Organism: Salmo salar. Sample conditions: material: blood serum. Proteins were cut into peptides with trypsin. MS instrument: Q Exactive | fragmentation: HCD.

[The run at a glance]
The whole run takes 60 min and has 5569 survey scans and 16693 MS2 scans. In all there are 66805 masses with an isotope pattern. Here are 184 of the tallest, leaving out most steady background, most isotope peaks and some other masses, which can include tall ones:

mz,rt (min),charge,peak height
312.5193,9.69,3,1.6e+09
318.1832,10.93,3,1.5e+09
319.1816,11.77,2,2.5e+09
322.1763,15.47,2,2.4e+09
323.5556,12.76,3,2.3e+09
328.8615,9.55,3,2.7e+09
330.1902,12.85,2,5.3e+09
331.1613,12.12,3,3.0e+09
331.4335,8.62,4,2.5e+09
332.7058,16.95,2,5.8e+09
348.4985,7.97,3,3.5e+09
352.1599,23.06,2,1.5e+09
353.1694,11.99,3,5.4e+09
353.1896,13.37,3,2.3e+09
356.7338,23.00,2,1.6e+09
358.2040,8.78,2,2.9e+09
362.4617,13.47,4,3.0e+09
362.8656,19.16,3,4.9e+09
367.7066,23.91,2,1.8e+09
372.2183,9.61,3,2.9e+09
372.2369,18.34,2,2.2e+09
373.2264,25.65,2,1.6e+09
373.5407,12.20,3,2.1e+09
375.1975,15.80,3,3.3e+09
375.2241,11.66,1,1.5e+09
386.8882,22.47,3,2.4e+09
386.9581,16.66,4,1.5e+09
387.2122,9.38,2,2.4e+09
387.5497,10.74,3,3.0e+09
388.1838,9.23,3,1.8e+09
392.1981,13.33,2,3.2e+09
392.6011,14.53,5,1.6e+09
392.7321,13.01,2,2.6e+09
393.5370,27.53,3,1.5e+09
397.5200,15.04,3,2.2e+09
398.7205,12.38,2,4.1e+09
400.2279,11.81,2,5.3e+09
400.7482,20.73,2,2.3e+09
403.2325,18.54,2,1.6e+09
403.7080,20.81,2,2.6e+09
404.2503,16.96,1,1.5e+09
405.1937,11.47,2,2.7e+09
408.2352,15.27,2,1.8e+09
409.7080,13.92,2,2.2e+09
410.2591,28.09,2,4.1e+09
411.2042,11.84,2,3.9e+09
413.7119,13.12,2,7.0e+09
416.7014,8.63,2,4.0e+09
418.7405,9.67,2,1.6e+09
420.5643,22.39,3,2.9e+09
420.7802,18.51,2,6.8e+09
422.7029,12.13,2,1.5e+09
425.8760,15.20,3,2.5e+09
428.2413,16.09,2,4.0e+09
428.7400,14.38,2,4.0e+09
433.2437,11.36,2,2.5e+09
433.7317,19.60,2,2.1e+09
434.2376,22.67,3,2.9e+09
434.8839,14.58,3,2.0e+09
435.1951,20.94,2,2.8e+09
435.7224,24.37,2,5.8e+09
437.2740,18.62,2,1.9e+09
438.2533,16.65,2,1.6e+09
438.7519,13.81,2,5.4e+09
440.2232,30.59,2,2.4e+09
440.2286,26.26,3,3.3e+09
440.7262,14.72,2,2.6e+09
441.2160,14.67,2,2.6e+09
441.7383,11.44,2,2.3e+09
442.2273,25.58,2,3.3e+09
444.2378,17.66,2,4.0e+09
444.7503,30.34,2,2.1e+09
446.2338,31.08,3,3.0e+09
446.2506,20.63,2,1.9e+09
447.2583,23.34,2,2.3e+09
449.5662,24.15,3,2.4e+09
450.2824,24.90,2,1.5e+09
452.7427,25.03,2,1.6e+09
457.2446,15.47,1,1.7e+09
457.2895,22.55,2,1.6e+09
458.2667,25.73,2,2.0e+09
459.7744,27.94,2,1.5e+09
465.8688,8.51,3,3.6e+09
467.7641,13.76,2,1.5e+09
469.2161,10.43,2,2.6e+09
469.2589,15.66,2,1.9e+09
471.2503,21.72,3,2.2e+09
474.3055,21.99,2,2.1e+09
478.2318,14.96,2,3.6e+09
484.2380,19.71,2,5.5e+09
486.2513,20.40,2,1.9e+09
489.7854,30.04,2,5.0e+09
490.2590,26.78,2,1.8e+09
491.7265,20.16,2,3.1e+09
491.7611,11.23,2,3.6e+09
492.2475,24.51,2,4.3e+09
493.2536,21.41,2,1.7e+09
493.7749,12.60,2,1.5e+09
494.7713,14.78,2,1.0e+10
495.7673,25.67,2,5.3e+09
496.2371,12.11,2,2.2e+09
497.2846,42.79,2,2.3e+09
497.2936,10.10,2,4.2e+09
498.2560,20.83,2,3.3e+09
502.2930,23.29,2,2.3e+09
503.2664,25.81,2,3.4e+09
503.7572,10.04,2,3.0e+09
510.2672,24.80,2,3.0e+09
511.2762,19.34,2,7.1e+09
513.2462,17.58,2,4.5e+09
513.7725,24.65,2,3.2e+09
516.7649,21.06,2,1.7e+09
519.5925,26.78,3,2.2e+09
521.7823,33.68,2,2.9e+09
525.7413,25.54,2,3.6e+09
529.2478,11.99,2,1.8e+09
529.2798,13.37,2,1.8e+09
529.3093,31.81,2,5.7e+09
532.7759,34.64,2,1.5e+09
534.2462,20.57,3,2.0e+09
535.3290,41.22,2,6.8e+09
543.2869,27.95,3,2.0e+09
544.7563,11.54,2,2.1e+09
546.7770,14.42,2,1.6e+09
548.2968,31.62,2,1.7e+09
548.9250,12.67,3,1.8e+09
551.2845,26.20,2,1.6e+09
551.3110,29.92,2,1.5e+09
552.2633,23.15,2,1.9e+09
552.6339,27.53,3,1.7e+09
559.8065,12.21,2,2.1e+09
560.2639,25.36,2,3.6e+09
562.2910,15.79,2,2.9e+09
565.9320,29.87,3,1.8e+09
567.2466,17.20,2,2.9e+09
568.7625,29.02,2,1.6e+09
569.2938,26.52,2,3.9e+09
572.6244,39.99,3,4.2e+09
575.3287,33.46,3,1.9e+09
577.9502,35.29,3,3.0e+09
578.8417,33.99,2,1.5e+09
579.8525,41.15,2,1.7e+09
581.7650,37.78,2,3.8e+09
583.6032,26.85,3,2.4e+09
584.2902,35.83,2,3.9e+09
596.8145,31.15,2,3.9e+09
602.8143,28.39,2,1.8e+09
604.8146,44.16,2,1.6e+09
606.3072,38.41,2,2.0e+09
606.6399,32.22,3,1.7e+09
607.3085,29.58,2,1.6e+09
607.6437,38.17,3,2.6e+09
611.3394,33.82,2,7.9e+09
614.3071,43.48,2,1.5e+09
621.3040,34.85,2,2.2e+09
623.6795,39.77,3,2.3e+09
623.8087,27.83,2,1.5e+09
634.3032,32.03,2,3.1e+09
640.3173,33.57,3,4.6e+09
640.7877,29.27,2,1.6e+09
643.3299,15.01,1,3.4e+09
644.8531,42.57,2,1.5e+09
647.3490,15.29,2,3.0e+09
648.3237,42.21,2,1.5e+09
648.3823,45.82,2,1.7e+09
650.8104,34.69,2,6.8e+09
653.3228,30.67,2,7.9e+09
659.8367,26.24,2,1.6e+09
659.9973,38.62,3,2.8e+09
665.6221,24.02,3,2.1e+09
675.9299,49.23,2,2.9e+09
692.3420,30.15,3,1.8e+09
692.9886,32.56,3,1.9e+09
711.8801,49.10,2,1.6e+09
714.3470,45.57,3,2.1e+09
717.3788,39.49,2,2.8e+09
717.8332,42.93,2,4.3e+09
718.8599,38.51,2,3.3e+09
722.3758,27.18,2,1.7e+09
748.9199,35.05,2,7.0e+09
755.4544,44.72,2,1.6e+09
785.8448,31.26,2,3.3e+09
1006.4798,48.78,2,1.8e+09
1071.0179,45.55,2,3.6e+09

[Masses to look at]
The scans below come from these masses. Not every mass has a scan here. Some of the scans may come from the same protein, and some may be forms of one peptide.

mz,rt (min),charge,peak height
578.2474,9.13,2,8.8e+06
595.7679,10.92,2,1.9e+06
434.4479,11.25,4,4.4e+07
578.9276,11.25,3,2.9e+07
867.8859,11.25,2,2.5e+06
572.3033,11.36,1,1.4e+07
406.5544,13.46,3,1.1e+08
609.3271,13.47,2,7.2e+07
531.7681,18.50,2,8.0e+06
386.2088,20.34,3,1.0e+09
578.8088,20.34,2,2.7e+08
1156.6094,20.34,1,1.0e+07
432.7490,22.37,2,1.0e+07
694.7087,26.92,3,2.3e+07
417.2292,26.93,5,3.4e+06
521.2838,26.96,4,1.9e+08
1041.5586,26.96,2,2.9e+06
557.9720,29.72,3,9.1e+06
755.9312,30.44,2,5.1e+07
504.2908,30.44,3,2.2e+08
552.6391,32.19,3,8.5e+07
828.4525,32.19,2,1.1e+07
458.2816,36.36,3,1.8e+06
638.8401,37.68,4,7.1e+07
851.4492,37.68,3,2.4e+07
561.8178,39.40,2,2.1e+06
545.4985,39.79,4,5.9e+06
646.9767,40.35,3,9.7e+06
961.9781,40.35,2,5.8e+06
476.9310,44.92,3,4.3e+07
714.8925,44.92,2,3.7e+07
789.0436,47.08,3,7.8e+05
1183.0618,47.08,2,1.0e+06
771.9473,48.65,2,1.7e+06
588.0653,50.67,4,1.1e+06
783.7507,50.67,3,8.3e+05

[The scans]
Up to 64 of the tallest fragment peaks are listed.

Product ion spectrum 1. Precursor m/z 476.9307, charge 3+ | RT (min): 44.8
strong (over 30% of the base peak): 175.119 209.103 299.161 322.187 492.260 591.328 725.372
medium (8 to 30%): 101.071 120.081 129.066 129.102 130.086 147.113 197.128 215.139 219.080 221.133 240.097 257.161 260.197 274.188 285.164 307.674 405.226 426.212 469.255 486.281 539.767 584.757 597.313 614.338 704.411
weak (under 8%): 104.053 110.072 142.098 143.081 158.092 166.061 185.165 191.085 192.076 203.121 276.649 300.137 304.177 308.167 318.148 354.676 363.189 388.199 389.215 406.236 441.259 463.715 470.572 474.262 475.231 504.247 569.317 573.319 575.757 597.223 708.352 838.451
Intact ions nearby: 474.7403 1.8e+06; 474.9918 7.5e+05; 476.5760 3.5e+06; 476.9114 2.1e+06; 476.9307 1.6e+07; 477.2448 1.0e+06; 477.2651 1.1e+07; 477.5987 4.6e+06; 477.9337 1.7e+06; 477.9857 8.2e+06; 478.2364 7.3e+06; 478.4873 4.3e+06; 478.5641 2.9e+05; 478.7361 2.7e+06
Candidates:
1. AHLFQQLVSMVR	firm
Ion assignments: imm Q at 101.071, imm M at 104.053, imm H at 110.072, imm F at 120.081, y1-17 at 158.092, y1 at 175.119, int SM-28 at 191.085, b2 at 209.103, int SM at 219.080, y2-17 at 257.161, y2 at 274.188, b5(2+) at 299.161, int VSM-18 at 300.137, b3-18 at 304.177, int VSM at 318.148, b3 at 322.187, b6-17(2+) at 354.676, b6(2+) at 363.189, y3-17 at 388.199, int LFQ at 389.215, y3 at 405.226, a4 at 441.259, b4 at 469.255, y4-17 at 475.231, y4 at 492.260, a5 at 569.317, y5-18 at 573.319, y5 at 591.328, b5 at 597.313, y6 at 704.411, b6-17 at 708.352, b6 at 725.372, b7 at 838.451

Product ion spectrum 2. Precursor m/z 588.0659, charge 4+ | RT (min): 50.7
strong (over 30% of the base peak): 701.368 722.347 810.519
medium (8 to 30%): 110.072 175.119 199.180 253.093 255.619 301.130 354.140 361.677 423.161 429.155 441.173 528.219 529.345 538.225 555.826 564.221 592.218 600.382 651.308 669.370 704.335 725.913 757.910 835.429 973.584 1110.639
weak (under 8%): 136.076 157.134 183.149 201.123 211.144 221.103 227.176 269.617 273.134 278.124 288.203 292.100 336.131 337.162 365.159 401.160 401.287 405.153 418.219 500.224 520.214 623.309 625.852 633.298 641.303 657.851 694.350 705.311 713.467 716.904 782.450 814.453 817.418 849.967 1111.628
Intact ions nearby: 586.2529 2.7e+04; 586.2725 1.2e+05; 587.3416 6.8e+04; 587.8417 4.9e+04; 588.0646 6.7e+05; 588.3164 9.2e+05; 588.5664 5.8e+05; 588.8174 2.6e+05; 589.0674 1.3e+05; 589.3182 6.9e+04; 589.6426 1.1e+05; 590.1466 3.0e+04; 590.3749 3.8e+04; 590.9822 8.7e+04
Candidates:
1. DHTSPLALISGM[Oxidation]HYPLAQLIR	firm
Ion assignments: imm H at 110.072, imm Y at 136.076, y1 at 175.119, int PL-28 at 183.149, int LI-28 at 199.180, int IS at 201.123, int PL at 211.144, int LI at 227.176, b2 at 253.093, b5(2+) at 269.617, int HY-28 at 273.134, y2 at 288.203, int HY at 301.130, b3-18 at 336.131, b3 at 354.140, b7(2+) at 361.677, y3 at 401.287, b8(2+) at 418.219, b4-18 at 423.161, int SGM[Oxidation]H at 429.155, b4 at 441.173, b5-18 at 520.214, y4 at 529.345, b5 at 538.225, y9(2+) at 555.826, y5 at 600.382, y11-64(2+) at 625.852, b6-18 at 633.298, b6 at 651.308, y11(2+) at 657.851, y12-64(2+) at 669.370, a7 at 694.350, y12(2+) at 701.368, b7-18 at 704.335, y6 at 713.467, b7 at 722.347, y13-64(2+) at 725.913, y13(2+) at 757.910, y14-64(2+) at 782.450, y7 at 810.519, y14(2+) at 814.453, b8-18 at 817.418, b8 at 835.429, y15(2+) at 849.967, y8 at 973.584, y9 at 1110.639

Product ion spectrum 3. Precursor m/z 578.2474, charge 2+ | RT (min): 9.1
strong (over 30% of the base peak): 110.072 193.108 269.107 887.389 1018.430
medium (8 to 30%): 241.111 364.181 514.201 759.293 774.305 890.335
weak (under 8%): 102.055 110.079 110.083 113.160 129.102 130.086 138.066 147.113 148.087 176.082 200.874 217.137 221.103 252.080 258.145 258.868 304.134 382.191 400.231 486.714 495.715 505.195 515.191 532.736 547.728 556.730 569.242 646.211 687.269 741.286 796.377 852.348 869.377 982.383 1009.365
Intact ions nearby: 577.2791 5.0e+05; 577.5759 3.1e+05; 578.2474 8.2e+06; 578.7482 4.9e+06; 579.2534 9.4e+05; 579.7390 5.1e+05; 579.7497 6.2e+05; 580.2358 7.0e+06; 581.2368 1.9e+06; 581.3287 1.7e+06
Candidates:
1. HMISGAC[Carbamidomethyl]TEK + a sodium ion in place of a proton (+21.982 Da) (site open)	good
Ion assignments: imm H at 110.072, y1-18 at 129.102, y1-17 at 130.086, y1 at 147.113, a2 at 241.111, int ISG at 258.145, b2 at 269.107, b3-18 at 364.181, b3 at 382.191, b9(2+) at 505.195, precursor-18(2+) at 569.242, y6 at 687.269, y7 at 774.305, y8-18 at 869.377, y8 at 887.389, y9 at 1018.430

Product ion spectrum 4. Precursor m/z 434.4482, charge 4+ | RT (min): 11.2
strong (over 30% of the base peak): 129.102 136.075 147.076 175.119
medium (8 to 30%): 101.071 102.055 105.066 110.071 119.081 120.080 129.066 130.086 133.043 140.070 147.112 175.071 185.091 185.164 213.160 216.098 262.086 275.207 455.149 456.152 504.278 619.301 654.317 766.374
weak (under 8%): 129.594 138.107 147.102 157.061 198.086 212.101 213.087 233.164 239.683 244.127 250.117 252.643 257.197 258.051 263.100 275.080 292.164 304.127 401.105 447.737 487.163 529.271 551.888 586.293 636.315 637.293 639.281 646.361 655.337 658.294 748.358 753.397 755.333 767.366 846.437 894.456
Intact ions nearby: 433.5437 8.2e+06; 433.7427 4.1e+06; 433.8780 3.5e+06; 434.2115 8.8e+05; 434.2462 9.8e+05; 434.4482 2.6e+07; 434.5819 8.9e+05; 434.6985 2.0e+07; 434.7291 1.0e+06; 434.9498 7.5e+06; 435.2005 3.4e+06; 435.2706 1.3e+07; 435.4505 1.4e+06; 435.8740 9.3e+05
Candidates:
1. SSQTC[Carbamidomethyl]NYKFDNDKK	firm
Ion assignments: imm Q at 101.071, imm F at 120.080, y1-18 at 129.102, y2-17(2+) at 129.594, y1-17 at 130.086, imm C(cam) at 133.043, imm Y at 136.075, y2(2+) at 138.107, a2 at 147.076, y1 at 147.112, b2-18 at 157.061, b2 at 175.071, y4-17(2+) at 244.127, y4(2+) at 252.643, y2-18 at 257.197, y2 at 275.207, y7(2+) at 447.737, y4 at 504.278, y8(2+) at 529.271, y9(2+) at 586.293, y5 at 619.301, y6-18 at 748.358, y6 at 766.374, y7 at 894.456

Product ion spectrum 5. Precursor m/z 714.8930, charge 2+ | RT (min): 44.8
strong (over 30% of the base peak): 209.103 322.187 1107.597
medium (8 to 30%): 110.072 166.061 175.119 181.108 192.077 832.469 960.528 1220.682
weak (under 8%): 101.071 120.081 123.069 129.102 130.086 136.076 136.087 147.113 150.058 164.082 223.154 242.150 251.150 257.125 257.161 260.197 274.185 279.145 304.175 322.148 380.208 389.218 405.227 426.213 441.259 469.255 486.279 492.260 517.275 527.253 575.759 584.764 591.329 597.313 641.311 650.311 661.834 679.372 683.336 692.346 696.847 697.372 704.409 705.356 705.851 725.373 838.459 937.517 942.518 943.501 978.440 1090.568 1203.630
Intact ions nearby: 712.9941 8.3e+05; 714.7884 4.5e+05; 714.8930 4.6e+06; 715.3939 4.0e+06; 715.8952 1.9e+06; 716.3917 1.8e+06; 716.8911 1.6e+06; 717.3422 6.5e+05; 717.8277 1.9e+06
Same neutral mass as scan 1, in a different charge state and at about the same time. The peaks in common include that scan's b6, b7, y1, y2, y3, y4, y5 and y6.
Candidates:
1. AHLFQQLVSMVR	firm
Ion assignments: imm Q at 101.071, imm H at 110.072, imm F at 120.081, y1 at 175.119, a2 at 181.108, b2 at 209.103, int HL-28 at 223.154, int QL at 242.150, int HL at 251.150, int QQ at 257.125, y2-17 at 257.161, y2 at 274.185, b3-18 at 304.175, b3 at 322.187, int LFQ at 389.218, y3 at 405.227, a4 at 441.259, b4 at 469.255, y4 at 492.260, int LFQQ at 517.275, y5 at 591.329, b5 at 597.313, y11(2+) at 679.372, a6 at 697.372, y6 at 704.409, b6 at 725.373, y7 at 832.469, b7 at 838.459, b8 at 937.517, y8-18 at 942.518, y8-17 at 943.501, y8 at 960.528, y9-17 at 1090.568, y9 at 1107.597, y10 at 1220.682

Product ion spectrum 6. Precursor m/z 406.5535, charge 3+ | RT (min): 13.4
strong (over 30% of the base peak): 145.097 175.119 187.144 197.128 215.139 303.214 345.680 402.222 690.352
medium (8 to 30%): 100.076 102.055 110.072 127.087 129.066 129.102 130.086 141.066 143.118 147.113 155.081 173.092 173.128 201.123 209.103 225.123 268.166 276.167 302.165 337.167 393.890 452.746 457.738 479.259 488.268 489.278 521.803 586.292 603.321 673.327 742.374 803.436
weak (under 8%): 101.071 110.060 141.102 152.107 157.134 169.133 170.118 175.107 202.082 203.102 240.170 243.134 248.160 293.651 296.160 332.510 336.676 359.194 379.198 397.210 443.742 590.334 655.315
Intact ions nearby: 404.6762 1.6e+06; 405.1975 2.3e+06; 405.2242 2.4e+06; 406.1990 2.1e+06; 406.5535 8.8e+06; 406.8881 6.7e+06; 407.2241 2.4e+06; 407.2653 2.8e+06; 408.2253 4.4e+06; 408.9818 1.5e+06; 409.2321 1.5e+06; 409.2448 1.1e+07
Candidates:
1. ELATLSNGEKR	firm
Ion assignments: a1 at 102.055, int AT-28 at 145.097, int AT-18 at 155.081, int AT at 173.092, int LS-28 at 173.128, y1 at 175.119, int LS at 201.123, int SN at 202.082, a2 at 215.139, b2-18 at 225.123, b2 at 243.134, y5-17(2+) at 293.651, b3-18 at 296.160, y5(2+) at 302.165, y2 at 303.214, y6-18(2+) at 336.676, y6-17(2+) at 337.167, y6(2+) at 345.680, b4-18 at 397.210, y7(2+) at 402.222, y8-18(2+) at 443.742, y8(2+) at 452.746, y9-18(2+) at 479.259, y9(2+) at 488.268, y4 at 489.278, y5-17 at 586.292, y5 at 603.321, y6-17 at 673.327, y6 at 690.352, y7 at 803.436

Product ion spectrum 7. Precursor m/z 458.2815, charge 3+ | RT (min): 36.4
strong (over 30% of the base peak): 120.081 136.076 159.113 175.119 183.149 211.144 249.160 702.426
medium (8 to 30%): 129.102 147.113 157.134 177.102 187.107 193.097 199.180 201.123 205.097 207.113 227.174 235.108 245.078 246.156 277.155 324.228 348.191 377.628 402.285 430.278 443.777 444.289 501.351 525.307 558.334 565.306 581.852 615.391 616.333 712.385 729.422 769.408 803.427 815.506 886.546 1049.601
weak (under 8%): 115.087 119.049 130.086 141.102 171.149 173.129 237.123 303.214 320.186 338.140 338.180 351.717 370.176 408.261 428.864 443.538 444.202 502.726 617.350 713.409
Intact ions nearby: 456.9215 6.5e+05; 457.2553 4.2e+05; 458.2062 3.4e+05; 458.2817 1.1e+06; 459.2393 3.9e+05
Candidates:
1. PILYALSNVVKR	firm
Ion assignments: imm Y at 136.076, int LS-28 at 173.129, y1 at 175.119, a2 at 183.149, int IL-28 at 199.180, int LS at 201.123, int YA-28 at 207.113, b2 at 211.144, int IL at 227.174, int YA at 235.108, int LY-28 at 249.160, int LY at 277.155, y2 at 303.214, b3 at 324.228, int LYA at 348.191, y6(2+) at 351.717, y3 at 402.285, y7(2+) at 408.261, y8(2+) at 443.777, y4 at 501.351, y9(2+) at 525.307, b5 at 558.334, y10(2+) at 581.852, y5 at 615.391, y6 at 702.426, y7 at 815.506, y8 at 886.546, y9 at 1049.601

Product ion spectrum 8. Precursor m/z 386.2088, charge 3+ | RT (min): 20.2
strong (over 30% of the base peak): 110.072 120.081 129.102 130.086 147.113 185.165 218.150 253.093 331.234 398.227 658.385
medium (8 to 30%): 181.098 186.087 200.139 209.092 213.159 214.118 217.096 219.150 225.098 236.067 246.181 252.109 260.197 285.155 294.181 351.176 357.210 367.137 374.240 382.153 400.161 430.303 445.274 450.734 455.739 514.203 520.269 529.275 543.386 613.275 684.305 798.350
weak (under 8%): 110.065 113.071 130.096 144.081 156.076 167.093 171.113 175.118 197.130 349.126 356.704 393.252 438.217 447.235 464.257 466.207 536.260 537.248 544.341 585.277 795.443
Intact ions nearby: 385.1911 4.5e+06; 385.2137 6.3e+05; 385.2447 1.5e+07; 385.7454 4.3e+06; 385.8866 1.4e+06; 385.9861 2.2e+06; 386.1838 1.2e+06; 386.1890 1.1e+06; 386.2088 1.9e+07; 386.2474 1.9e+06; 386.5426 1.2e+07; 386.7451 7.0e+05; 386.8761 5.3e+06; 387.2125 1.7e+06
Candidates:
1. VFDHNVANLK	firm
Ion assignments: imm H at 110.072, imm F at 120.081, y1-18 at 129.102, y1-17 at 130.086, y1 at 147.113, int VA at 171.113, int AN at 186.087, int NV at 214.118, a2 at 219.150, int DH-28 at 225.098, int HN at 252.109, int DH at 253.093, y2 at 260.197, int NVA at 285.155, int HNV at 351.176, y3-17 at 357.210, int DHN at 367.137, y3 at 374.240, y7(2+) at 398.227, int FDH at 400.161, y4 at 445.274, y8-17(2+) at 447.235, y8(2+) at 455.739, int DHNV at 466.207, int FDHN at 514.203, y9-18(2+) at 520.269, y9(2+) at 529.275, y5 at 544.341, a5 at 585.277, b5 at 613.275, y6 at 658.385, y7 at 795.443

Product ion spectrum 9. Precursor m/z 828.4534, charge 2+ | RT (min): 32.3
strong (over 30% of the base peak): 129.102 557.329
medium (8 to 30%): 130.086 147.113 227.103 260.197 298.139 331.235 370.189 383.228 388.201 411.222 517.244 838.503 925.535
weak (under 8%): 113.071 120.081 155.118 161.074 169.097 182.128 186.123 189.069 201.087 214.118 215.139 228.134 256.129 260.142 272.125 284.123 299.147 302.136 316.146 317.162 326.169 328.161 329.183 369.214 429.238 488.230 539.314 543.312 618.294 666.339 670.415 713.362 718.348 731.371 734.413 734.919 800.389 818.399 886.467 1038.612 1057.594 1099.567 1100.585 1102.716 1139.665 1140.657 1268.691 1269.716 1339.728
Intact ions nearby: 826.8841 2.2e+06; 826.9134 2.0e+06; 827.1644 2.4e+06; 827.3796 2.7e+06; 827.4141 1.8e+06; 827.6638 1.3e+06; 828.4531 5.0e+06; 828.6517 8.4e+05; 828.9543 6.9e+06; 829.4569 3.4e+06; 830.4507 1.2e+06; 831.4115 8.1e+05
Candidates:
1. GMKAETLSPAIPEALK	firm
Ion assignments: y1-18 at 129.102, y1-17 at 130.086, y1 at 147.113, a2 at 161.074, int PA at 169.097, b2 at 189.069, int AE at 201.087, int TL at 215.139, int PE at 227.103, int SPA at 256.129, int MK at 260.142, y2 at 260.197, int AET-18 at 284.123, int PEA at 298.139, int AET at 302.136, b3 at 317.162, int KAE at 329.183, y3 at 331.235, int LSPA at 369.214, b4-18 at 370.189, b4 at 388.201, int AIPE at 411.222, b5 at 517.244, y5-18 at 539.314, y5 at 557.329, b6 at 618.294, y6 at 670.415, b7-18 at 713.362, b7 at 731.371, y14(2+) at 734.413, y14(2+) iso1 at 734.919, b8-18 at 800.389, b8 at 818.399, y8 at 838.503, y9 at 925.535, y10 at 1038.612, b11 at 1099.567, y11 at 1139.665, y12 at 1268.691, y13 at 1339.728

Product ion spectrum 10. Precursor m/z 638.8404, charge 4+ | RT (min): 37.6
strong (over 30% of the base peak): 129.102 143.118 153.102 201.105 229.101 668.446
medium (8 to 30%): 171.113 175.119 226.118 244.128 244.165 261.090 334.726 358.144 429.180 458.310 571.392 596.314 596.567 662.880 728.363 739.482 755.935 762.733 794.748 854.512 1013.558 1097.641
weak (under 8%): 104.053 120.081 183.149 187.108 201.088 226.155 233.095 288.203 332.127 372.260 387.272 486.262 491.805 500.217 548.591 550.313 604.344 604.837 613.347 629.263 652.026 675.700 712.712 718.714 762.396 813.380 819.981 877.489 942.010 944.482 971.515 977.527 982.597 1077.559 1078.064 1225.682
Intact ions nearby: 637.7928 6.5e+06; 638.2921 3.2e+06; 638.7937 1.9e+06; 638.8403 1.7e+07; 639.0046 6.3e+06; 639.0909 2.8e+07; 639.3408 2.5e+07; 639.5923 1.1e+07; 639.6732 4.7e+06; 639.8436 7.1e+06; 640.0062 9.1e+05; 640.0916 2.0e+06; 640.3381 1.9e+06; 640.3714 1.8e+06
Candidates:
1. GLPMEAAEDKSVVQDKDAPLAVLR	firm
Ion assignments: imm M at 104.053, a2 at 143.118, b2-18 at 153.102, b2 at 171.113, y1 at 175.119, int SV at 187.108, int EA at 201.088, int PM-28 at 201.105, int PM at 229.101, int ME-28 at 233.095, int DK at 244.128, int ME at 261.090, y2 at 288.203, int MEA at 332.127, y6(2+) at 334.726, int PME at 358.144, y3 at 387.272, int PMEA at 429.180, y4 at 458.310, y9(2+) at 491.805, int PMEAA at 500.217, y5 at 571.392, y22(4+) at 596.314, y22(4+) iso1 at 596.567, y11-18(2+) at 604.344, y11-17(2+) at 604.837, y11(2+) at 613.347, int PMEAAE at 629.263, y18(3+) at 652.026, y12(2+) at 662.880, y6 at 668.446, y19(3+) at 675.700, y20(3+) at 718.714, b14(2+) at 728.363, y7 at 739.482, y14(2+) at 755.935, y21(3+) at 762.396, y21(3+) iso1 at 762.733, y22(3+) at 794.748, y15(2+) at 819.981, y8 at 854.512, y16(2+) at 877.489, y17(2+) at 942.010, y18(2+) at 977.527, y9 at 982.597, y20(2+) at 1077.559, y20(2+) iso1 at 1078.064, y10 at 1097.641, y11 at 1225.682

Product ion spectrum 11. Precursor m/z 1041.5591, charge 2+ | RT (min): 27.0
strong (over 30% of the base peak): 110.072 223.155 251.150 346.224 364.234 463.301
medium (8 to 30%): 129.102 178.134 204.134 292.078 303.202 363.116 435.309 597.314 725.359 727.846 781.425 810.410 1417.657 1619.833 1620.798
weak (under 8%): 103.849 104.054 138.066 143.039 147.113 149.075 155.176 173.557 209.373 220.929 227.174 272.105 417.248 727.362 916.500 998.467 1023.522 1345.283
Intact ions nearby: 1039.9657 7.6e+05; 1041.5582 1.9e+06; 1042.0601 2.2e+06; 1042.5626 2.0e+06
Candidates:
1. HILVPFSHKGEYGVTNVGK	good
Ion assignments: imm H at 110.072, y1-18 at 129.102, y1 at 147.113, y2 at 204.134, a2 at 223.155, int IL at 227.174, b2 at 251.150, y3 at 303.202, b3-18 at 346.224, b3 at 364.234, y4 at 417.248, a4 at 435.309, b4 at 463.301, int PFSHK at 597.314, y15(2+) at 810.410, y17(2+) at 916.500, y10 at 1023.522, y15 at 1619.833

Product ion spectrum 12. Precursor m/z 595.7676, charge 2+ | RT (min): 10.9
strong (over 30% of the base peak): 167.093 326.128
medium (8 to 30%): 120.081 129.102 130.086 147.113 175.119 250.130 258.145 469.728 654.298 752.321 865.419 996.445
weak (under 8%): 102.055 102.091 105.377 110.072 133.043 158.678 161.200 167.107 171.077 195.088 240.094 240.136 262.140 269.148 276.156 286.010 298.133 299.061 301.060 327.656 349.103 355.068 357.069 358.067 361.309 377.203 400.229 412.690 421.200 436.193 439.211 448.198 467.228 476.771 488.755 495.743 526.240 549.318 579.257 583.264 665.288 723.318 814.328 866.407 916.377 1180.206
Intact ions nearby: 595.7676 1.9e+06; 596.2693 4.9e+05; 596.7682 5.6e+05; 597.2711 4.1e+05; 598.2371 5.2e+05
Candidates:
1. H[Carbamidomethyl]MISGAC[Carbamidomethyl]TEK	fair
2. [Carbamidomethyl]-HMISGAC[Carbamidomethyl]TEK	speculative
The peaks do not settle the modification site.
Ion assignments (best match): imm E at 102.055, imm H at 110.072, y1-18 at 129.102, y1-17 at 130.086, imm C(cam) at 133.043, y1 at 147.113, a1 at 167.093, y2-18 at 258.145, y2 at 276.156, a2 at 298.133, b2 at 326.128, b6(2+) at 327.656, y3 at 377.203, b3-18 at 421.200, b3 at 439.211, b4 at 526.240, b5 at 583.264, b6 at 654.298, y6 at 665.288, y7 at 752.321, b7 at 814.328, y8 at 865.419, y9 at 996.445

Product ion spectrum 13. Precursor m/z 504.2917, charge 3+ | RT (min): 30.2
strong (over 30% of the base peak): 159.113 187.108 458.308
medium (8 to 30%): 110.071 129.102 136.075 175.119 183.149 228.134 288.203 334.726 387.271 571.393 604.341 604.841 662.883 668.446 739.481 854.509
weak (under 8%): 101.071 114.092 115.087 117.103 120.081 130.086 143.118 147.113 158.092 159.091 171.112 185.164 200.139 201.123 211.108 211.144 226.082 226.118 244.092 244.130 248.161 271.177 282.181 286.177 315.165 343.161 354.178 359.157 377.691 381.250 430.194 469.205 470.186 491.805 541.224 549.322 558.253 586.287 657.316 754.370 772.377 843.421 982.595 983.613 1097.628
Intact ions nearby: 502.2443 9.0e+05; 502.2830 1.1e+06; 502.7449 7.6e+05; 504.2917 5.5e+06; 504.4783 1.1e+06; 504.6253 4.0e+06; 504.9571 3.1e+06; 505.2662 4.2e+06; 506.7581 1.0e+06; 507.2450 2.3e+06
Compared with scan 10, the neutral mass is about 1041.48 Da lighter. Recurring here: scan 10's y6, y6(2+), y7, y8, y9, y9(2+), y10 and y12(2+).
Candidates:
1. SVVQDKDAPLAVLR	firm
Ion assignments: imm Q at 101.071, int AV-28 at 143.118, y1-17 at 158.092, a2 at 159.113, int AV at 171.112, y1 at 175.119, int PL-28 at 183.149, b2 at 187.108, int VQ-28 at 200.139, int PL at 211.144, int VQ at 228.134, int QD at 244.092, int DK at 244.130, y2-17 at 271.177, int APL at 282.181, b3 at 286.177, y2 at 288.203, int KDA at 315.165, y6(2+) at 334.726, int VQD at 343.161, int DKD at 359.157, b7-18(2+) at 377.691, int PLAV at 381.250, y3 at 387.271, int DKDA at 430.194, y4 at 458.308, y9(2+) at 491.805, y10(2+) at 549.322, y5 at 571.393, y11-18(2+) at 604.341, y11-17(2+) at 604.841, y12(2+) at 662.883, y6 at 668.446, y7 at 739.481, b7-18 at 754.370, b7 at 772.377, b8 at 843.421, y8 at 854.509, y9 at 982.595, y10 at 1097.628

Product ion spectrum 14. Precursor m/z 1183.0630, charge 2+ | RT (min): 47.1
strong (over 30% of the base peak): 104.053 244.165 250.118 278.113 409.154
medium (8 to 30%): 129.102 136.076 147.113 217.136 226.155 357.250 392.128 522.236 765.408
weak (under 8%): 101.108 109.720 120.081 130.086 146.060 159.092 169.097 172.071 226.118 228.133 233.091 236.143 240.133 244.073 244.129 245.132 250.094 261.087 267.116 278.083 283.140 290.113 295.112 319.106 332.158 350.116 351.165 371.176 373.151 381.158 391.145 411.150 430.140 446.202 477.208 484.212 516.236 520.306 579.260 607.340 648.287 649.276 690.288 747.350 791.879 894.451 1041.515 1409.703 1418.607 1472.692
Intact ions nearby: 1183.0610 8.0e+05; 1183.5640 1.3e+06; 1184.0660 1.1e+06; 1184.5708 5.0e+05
Candidates:
1. NYMIGSVQGNM[Oxidation]LFEGTSYLPK	firm
Ion assignments: imm K at 101.108, imm M at 104.053, imm F at 120.081, y1-18 at 129.102, y1-17 at 130.086, imm Y at 136.076, y1 at 147.113, int GN at 172.071, int MI-28 at 217.136, int GSV-18 at 226.118, y2-18 at 226.155, int VQ at 228.133, int GSV at 244.129, y2 at 244.165, int MI at 245.132, a2 at 250.118, b2-17 at 261.087, int YM-28 at 267.116, b2 at 278.113, int YM at 295.112, int GNM[Oxidation] at 319.106, y3 at 357.250, a3 at 381.158, b3-18 at 391.145, b3-17 at 392.128, b3 at 409.154, y4 at 520.306, b4 at 522.236, b5 at 579.260, y5 at 607.340, b6-18 at 648.287, b6-17 at 649.276, b7-18 at 747.350, y7 at 765.408, y14-18(2+) at 791.879, y8 at 894.451, y9 at 1041.515, y13 at 1472.692

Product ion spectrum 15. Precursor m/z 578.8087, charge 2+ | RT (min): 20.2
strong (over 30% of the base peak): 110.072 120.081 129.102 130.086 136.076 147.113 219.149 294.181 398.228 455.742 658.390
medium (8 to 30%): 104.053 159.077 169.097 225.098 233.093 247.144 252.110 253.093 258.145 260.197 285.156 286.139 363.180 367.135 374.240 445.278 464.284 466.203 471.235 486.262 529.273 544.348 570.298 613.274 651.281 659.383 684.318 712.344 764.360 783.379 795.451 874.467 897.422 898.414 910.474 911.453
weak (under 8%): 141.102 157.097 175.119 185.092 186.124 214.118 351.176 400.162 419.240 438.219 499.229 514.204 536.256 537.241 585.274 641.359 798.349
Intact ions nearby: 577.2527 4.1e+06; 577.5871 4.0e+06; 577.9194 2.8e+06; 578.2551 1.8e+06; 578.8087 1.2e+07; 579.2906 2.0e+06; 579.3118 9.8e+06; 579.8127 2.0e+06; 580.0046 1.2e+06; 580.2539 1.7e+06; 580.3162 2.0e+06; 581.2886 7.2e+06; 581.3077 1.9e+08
Same neutral mass as scan 8, at another charge and at about the same time. Shared peaks include that scan's y3, y4, y5, y6, y7, y7(2+), y8(2+) and y9(2+).
Candidates:
1. VFDHNVANLK	firm
Ion assignments: imm H at 110.072, imm F at 120.081, y1-18 at 129.102, y1-17 at 130.086, y1 at 147.113, int NV-28 at 186.124, int NV at 214.118, a2 at 219.149, int DH-28 at 225.098, b2 at 247.144, int HN at 252.110, int DH at 253.093, y2 at 260.197, int NVA at 285.156, int HNV at 351.176, int DHN at 367.135, y3 at 374.240, y7(2+) at 398.228, int FDH at 400.162, y4 at 445.278, y8(2+) at 455.742, int DHNV at 466.203, a4 at 471.235, b4 at 499.229, int FDHN at 514.204, y9(2+) at 529.273, y5 at 544.348, precursor-17(2+) at 570.298, b5 at 613.274, y6-17 at 641.359, y6 at 658.390, b6 at 712.344, b7 at 783.379, y7 at 795.451, b8 at 897.422, y8 at 910.474

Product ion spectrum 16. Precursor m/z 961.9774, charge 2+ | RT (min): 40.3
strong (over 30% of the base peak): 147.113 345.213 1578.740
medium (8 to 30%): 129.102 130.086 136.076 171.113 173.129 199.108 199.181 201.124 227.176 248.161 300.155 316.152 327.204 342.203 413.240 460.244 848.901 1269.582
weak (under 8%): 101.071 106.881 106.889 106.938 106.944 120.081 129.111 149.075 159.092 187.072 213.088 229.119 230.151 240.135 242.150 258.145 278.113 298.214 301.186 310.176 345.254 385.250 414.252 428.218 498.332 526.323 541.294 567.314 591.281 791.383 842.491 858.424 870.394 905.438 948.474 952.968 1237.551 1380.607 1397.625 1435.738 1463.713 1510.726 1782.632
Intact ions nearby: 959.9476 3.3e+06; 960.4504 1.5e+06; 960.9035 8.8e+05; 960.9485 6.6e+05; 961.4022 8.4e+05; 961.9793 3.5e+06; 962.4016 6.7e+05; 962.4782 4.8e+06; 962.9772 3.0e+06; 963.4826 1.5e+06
Candidates:
1. ILDALQGNEVGTVMDPTK + a sodium ion in place of a proton (+21.982 Da) (site open)	good
Ion assignments: imm Q at 101.071, y1-18 at 129.102, y1-17 at 130.086, y1 at 147.113, int PT-28 at 171.113, int TV-28 at 173.129, int DA at 187.072, int PT at 199.108, a2 at 199.181, int TV at 201.124, int DP at 213.088, b2 at 227.176, int LD at 229.119, y2-18 at 230.151, int VGT-18 at 240.135, int LQ at 242.150, y2 at 248.161, int VGT at 258.145, int LDA at 300.155, y3-18 at 327.204, b3 at 342.203, y3 at 345.213, b4 at 413.240, y4 at 460.244, a5 at 498.332, b5 at 526.323, y5 at 591.281, y7 at 791.383, y16(2+) at 848.901, y17(2+) at 905.438, precursor-18(2+) at 952.968, y12 at 1269.582, y13-17 at 1380.607, y13 at 1397.625, b14 at 1463.713, y14 at 1510.726, b15 at 1578.740

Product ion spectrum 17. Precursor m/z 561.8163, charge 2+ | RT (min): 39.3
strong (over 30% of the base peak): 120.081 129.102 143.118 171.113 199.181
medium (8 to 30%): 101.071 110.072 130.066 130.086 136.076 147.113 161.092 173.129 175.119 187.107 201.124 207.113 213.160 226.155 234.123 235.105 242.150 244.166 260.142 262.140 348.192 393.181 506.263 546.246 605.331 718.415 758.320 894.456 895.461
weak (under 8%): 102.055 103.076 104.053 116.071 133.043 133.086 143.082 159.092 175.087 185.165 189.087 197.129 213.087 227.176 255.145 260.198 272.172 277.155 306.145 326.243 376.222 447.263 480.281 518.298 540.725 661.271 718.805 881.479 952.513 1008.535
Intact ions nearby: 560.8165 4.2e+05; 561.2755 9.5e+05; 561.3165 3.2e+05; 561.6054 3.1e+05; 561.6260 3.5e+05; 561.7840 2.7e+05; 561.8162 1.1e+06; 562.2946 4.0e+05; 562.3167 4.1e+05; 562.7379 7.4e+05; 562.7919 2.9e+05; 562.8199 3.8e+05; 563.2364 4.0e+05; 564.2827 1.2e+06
Candidates:
1. VAAYLVLMKD	firm
Ion assignments: imm M at 104.053, imm Y at 136.076, a2 at 143.118, b2 at 171.113, b3 at 242.150, y2 at 262.140, int AAY at 306.145, int LVL at 326.243, int AYL at 348.192, int YLV at 376.222, y3 at 393.181, int AYLV at 447.263, y4 at 506.263, b5 at 518.298, y5 at 605.331, y6 at 718.415, y7 at 881.479, y8 at 952.513

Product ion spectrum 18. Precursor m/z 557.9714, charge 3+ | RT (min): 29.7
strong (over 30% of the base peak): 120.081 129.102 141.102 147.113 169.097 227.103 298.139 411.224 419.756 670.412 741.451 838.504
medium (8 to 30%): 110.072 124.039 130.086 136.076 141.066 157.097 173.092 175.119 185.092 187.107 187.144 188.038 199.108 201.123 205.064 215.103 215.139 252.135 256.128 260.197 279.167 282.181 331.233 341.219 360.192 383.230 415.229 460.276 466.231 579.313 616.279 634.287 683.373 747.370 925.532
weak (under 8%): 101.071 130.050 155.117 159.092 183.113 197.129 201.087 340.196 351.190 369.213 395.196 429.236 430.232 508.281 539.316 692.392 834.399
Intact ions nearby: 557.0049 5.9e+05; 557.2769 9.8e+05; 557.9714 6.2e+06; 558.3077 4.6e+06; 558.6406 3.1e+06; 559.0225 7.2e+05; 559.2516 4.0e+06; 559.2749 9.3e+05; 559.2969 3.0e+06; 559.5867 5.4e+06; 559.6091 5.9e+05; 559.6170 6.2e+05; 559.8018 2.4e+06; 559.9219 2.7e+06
Compared with scan 9, this peptide measures about 16.00 Da heavier. The peaks in common include scan 9's y1, y2, y3, y6, y8 and y9. Moved by the same mass: scan 9's b2 to 205.064, b6 to 634.287, b7 to 747.370, b8 to 834.399.
Candidates:
1. GM[Oxidation]KAETLSPAIPEALK	firm
Ion assignments: y1-18 at 129.102, y1-17 at 130.086, b2-64 at 141.066, y1 at 147.113, b2 at 205.064, int SPA at 256.128, y2 at 260.197, y5(2+) at 279.167, int PAI at 282.181, int PEA at 298.139, y3 at 331.233, b4-64 at 340.196, int LSPA at 369.213, int AIPE at 411.224, y8(2+) at 419.756, int KAET at 430.232, y4 at 460.276, b9(2+) at 466.231, y5-18 at 539.316, int PAIPEA at 579.313, b6-18 at 616.279, b6 at 634.287, y6 at 670.412, b7-64 at 683.373, y7 at 741.451, b7 at 747.370, b8 at 834.399, y8 at 838.504, y9 at 925.532

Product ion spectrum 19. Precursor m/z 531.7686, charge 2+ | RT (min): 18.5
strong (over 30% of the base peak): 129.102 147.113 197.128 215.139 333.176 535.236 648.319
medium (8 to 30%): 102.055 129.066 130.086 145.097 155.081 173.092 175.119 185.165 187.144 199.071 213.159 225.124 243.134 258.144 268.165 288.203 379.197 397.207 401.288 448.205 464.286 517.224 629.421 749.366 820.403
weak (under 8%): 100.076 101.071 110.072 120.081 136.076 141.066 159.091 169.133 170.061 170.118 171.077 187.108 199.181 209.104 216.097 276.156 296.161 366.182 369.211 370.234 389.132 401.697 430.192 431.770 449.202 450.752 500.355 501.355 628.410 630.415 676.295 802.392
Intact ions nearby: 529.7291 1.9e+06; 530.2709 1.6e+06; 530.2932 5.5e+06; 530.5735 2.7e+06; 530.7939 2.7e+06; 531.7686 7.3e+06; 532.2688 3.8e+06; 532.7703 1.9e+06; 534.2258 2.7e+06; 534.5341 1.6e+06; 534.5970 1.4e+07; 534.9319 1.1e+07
Relative to scan 6, the neutral mass is about 155.12 Da lighter. Recurring here: that scan's b2. Moved by the same mass: that scan's y5 to 448.205 (y4 here), y6 to 535.236 (y5 here), y7 to 648.319 (y6 here).
Candidates:
1. ELATLSN[Deamidated]GEK	firm
Ion assignments: a1 at 102.055, y1-18 at 129.102, y1-17 at 130.086, int AT-28 at 145.097, y1 at 147.113, int AT-18 at 155.081, int AT at 173.092, a2 at 215.139, b2-18 at 225.124, b2 at 243.134, y2-18 at 258.144, y2 at 276.156, b3-18 at 296.161, y3 at 333.176, y7-18(2+) at 366.182, int SN[Deamidated]GE at 389.132, b4-18 at 397.207, y8-18(2+) at 401.697, y4-18 at 430.192, y4 at 448.205, y5-18 at 517.224, y5 at 535.236, y6 at 648.319, y7 at 749.366, y8-18 at 802.392, y8 at 820.403

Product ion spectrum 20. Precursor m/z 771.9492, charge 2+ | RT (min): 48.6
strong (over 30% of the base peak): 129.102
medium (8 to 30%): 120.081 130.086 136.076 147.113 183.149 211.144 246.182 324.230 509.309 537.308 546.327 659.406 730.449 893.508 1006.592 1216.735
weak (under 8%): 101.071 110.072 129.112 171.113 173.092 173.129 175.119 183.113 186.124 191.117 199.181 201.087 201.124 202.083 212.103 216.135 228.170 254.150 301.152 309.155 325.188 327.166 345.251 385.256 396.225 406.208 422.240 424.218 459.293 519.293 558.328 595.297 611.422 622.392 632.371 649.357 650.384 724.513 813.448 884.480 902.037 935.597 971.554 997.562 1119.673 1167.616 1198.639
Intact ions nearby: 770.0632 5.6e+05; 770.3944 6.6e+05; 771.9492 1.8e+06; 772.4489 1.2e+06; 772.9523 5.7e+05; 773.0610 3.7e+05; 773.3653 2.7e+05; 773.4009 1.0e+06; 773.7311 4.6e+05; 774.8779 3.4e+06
Candidates:
1. [Gln->pyro-Glu]-QSKPILYALSNVVK	firm
Ion assignments: imm Q at 101.071, y1-18 at 129.102, y1-17 at 130.086, imm Y at 136.076, y1 at 147.113, int LS-28 at 173.129, int LS-18 at 183.113, int PI-28 at 183.149, int LS at 201.124, int SN at 202.083, int PI at 211.144, int SK at 216.135, y2-18 at 228.170, y2 at 246.182, int SNV at 301.152, b3-18 at 309.155, int PIL at 324.230, b3 at 327.166, y3 at 345.251, a4 at 396.225, b4-18 at 406.208, b4 at 424.218, y4 at 459.293, a5 at 509.309, b5-18 at 519.293, b5 at 537.308, y5 at 546.327, int PILYA at 558.328, a6 at 622.392, b6-18 at 632.371, b12(2+) at 649.357, b6 at 650.384, y6 at 659.406, y7 at 730.449, b7 at 813.448, b8 at 884.480, y8 at 893.508, b9 at 997.562, y9 at 1006.592, y10 at 1119.673, b11 at 1198.639, y11 at 1216.735

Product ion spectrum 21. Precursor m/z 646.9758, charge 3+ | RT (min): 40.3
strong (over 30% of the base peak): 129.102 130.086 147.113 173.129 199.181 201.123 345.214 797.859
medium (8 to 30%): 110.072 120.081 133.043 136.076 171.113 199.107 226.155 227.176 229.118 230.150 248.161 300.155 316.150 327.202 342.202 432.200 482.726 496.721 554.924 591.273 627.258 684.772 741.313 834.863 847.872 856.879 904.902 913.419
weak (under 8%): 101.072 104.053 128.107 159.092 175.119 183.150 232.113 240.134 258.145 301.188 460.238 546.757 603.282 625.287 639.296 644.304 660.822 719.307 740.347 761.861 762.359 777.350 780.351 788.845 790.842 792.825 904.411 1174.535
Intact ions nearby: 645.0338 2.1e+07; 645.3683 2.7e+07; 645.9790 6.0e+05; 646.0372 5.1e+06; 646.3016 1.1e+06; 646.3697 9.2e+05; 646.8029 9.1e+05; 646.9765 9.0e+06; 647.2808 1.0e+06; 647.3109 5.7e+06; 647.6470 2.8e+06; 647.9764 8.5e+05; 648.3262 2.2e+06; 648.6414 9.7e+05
Candidates:
1. ILDALQGNEVGTVMDPTK with a calcium ion in place of two protons (+37.947 Da) (unlocalised)	tentative
Ion assignments: imm Q at 101.072, imm M at 104.053, y1-18 at 129.102, y1-17 at 130.086, y1 at 147.113, int PT-28 at 171.113, int TV-28 at 173.129, int PT at 199.107, a2 at 199.181, int TV at 201.123, b2 at 227.176, int LD at 229.118, y2-18 at 230.150, int VGT-18 at 240.134, y2 at 248.161, int VGT at 258.145, int LDA at 300.155, y3-18 at 327.202, b3 at 342.202, y3 at 345.214, y4 at 460.238, y5 at 591.273, y15-17(2+) at 790.842, y16-18(2+) at 847.872, y16(2+) at 856.879, y17-18(2+) at 904.411, y17-17(2+) at 904.902, y17(2+) at 913.419

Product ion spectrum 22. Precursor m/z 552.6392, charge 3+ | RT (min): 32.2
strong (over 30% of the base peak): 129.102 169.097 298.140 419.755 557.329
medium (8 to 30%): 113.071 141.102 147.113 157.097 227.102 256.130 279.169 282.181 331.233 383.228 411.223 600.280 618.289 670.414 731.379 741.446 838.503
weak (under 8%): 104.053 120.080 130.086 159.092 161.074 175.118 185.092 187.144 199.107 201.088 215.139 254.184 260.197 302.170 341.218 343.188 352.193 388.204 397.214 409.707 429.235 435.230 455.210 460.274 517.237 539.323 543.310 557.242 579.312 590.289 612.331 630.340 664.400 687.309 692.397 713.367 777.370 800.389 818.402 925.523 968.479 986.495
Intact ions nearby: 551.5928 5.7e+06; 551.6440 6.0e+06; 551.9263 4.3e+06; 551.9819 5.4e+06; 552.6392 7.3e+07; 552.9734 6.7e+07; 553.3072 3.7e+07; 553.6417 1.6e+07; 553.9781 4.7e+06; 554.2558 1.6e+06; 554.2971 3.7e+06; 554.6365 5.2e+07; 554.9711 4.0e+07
The same neutral mass as scan 9, in a different charge state and at about the same time. The peaks in common include scan 9's b8, y1, y2, y3, y5, y6, y8 and y9.
Candidates:
1. GMKAETLSPAIPEALK	firm
Ion assignments: imm M at 104.053, y1-18 at 129.102, y1-17 at 130.086, int PA-28 at 141.102, y1 at 147.113, int SP-28 at 157.097, a2 at 161.074, int PA at 169.097, int SP at 185.092, int TL-28 at 187.144, int PE-28 at 199.107, int AE at 201.088, int TL at 215.139, int PE at 227.102, int SPA at 256.130, y2 at 260.197, y5(2+) at 279.169, int PAI at 282.181, int PEA at 298.140, int TLS at 302.170, y3 at 331.233, b4 at 388.204, b8(2+) at 409.707, int AIPE at 411.223, y8(2+) at 419.755, y4 at 460.274, b5 at 517.237, y5-18 at 539.323, y5 at 557.329, int PAIPEA at 579.312, b6-18 at 600.280, b6 at 618.289, y6 at 670.414, b7-18 at 713.367, b7 at 731.379, y7 at 741.446, b8-18 at 800.389, b8 at 818.402, y8 at 838.503, y9 at 925.523, b10-18 at 968.479, b10 at 986.495

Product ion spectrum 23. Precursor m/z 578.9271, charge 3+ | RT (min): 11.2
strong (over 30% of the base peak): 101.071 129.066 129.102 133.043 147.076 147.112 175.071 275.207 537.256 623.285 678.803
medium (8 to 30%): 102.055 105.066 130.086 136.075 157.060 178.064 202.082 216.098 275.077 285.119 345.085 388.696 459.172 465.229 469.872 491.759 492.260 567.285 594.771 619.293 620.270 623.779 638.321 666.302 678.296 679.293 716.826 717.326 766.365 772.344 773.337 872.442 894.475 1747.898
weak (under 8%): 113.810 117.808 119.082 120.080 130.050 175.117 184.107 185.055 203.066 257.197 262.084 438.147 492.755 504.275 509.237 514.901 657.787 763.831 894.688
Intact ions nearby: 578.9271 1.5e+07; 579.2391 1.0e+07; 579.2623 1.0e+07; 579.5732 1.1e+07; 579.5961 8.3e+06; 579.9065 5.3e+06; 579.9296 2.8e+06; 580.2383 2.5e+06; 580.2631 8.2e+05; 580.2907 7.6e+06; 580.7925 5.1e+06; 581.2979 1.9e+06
Same neutral mass as scan 4, at another charge and at about the same time. The peaks in common include scan 4's b2, y1, y2, y4, y5, y6 and y7.
Candidates:
1. SSQTC[Carbamidomethyl]NYKFDNDKK	firm
Ion assignments: imm Q at 101.071, imm F at 120.080, y1-18 at 129.102, y1-17 at 130.086, imm C(cam) at 133.043, imm Y at 136.075, a2 at 147.076, y1 at 147.112, b2-18 at 157.060, b2 at 175.071, y2-18 at 257.197, y2 at 275.207, b3-18 at 285.119, y4 at 504.275, y5 at 619.293, y10-17(2+) at 657.787, y10(2+) at 666.302, y11(2+) at 716.826, y11(2+) iso1 at 717.326, y6 at 766.365, y12-17(2+) at 772.344, y7 at 894.475

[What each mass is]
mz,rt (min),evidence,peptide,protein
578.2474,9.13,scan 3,"HMISGAC[Carbamidomethyl]TEK and a sodium ion in place of a proton (+21.982 Da), position not fixed by the fragments",apobb.1
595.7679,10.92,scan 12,H[Carbamidomethyl]MISGAC[Carbamidomethyl]TEK (site uncertain),apobb.1
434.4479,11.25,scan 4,SSQTC[Carbamidomethyl]NYKFDNDKK,apobb.1
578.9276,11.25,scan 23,SSQTC[Carbamidomethyl]NYKFDNDKK,apobb.1
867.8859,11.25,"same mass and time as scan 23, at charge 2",SSQTC[Carbamidomethyl]NYKFDNDKK,apobb.1
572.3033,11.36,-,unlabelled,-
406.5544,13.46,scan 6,ELATLSNGEKR,apobb.1
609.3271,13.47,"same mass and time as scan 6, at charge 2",ELATLSNGEKR,apobb.1
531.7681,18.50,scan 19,ELATLSN[Deamidated]GEK,apobb.1
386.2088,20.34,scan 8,VFDHNVANLK,apobb.1
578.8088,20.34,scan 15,VFDHNVANLK,apobb.1
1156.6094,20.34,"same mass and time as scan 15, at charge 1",VFDHNVANLK,apobb.1
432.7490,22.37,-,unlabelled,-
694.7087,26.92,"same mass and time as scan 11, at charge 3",HILVPFSHKGEYGVTNVGK,apobb.1
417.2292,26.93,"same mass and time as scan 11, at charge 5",HILVPFSHKGEYGVTNVGK,apobb.1
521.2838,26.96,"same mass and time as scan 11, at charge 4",HILVPFSHKGEYGVTNVGK,apobb.1
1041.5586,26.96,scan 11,HILVPFSHKGEYGVTNVGK,apobb.1
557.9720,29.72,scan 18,GM[Oxidation]KAETLSPAIPEALK,apobb.1
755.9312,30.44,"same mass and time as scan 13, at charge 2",SVVQDKDAPLAVLR,apobb.1
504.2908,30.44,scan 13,SVVQDKDAPLAVLR,apobb.1
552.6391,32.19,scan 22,GMKAETLSPAIPEALK,apobb.1
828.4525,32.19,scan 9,GMKAETLSPAIPEALK,apobb.1
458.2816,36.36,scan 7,PILYALSNVVKR,apobb.1
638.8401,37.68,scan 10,GLPMEAAEDKSVVQDKDAPLAVLR,apobb.1
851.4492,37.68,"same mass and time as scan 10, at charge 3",GLPMEAAEDKSVVQDKDAPLAVLR,apobb.1
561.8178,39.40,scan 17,VAAYLVLMKD,apobb.1
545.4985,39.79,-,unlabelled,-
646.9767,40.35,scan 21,ILDALQGNEVGTVMDPTK with a calcium ion in place of two protons (+37.947 Da); the site is not settled (only a guess),"apobb.1, if the peptide is right"
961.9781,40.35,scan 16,ILDALQGNEVGTVMDPTK with a sodium ion in place of a proton (+21.982 Da); the site is not settled,apobb.1
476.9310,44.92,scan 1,AHLFQQLVSMVR,apobb.1
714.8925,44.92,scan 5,AHLFQQLVSMVR,apobb.1
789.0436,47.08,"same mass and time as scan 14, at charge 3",NYMIGSVQGNM[Oxidation]LFEGTSYLPK,apobb.1
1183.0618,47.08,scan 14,NYMIGSVQGNM[Oxidation]LFEGTSYLPK,apobb.1
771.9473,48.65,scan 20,[Gln->pyro-Glu]-QSKPILYALSNVVK,apobb.1
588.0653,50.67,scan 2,DHTSPLALISGM[Oxidation]HYPLAQLIR,apobb.1
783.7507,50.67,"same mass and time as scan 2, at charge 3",DHTSPLALISGM[Oxidation]HYPLAQLIR,apobb.1

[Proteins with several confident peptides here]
- Scans 1, 2, 3, 4, 5, 6, 7, 8, 9, 10, 11, 12, 13, 14, 15, 16, 17, 18, 19, 20, 22 and 23: 16 peptides of Apolipoprotein B-100 isoform X1 (apobb.1, A0A1S3M8X5). These scans cover residues 208-271, 286-358, 423-437, 544-553, 600-617 and 621-641 of its 3630 residues. Scan 21 may belong here too.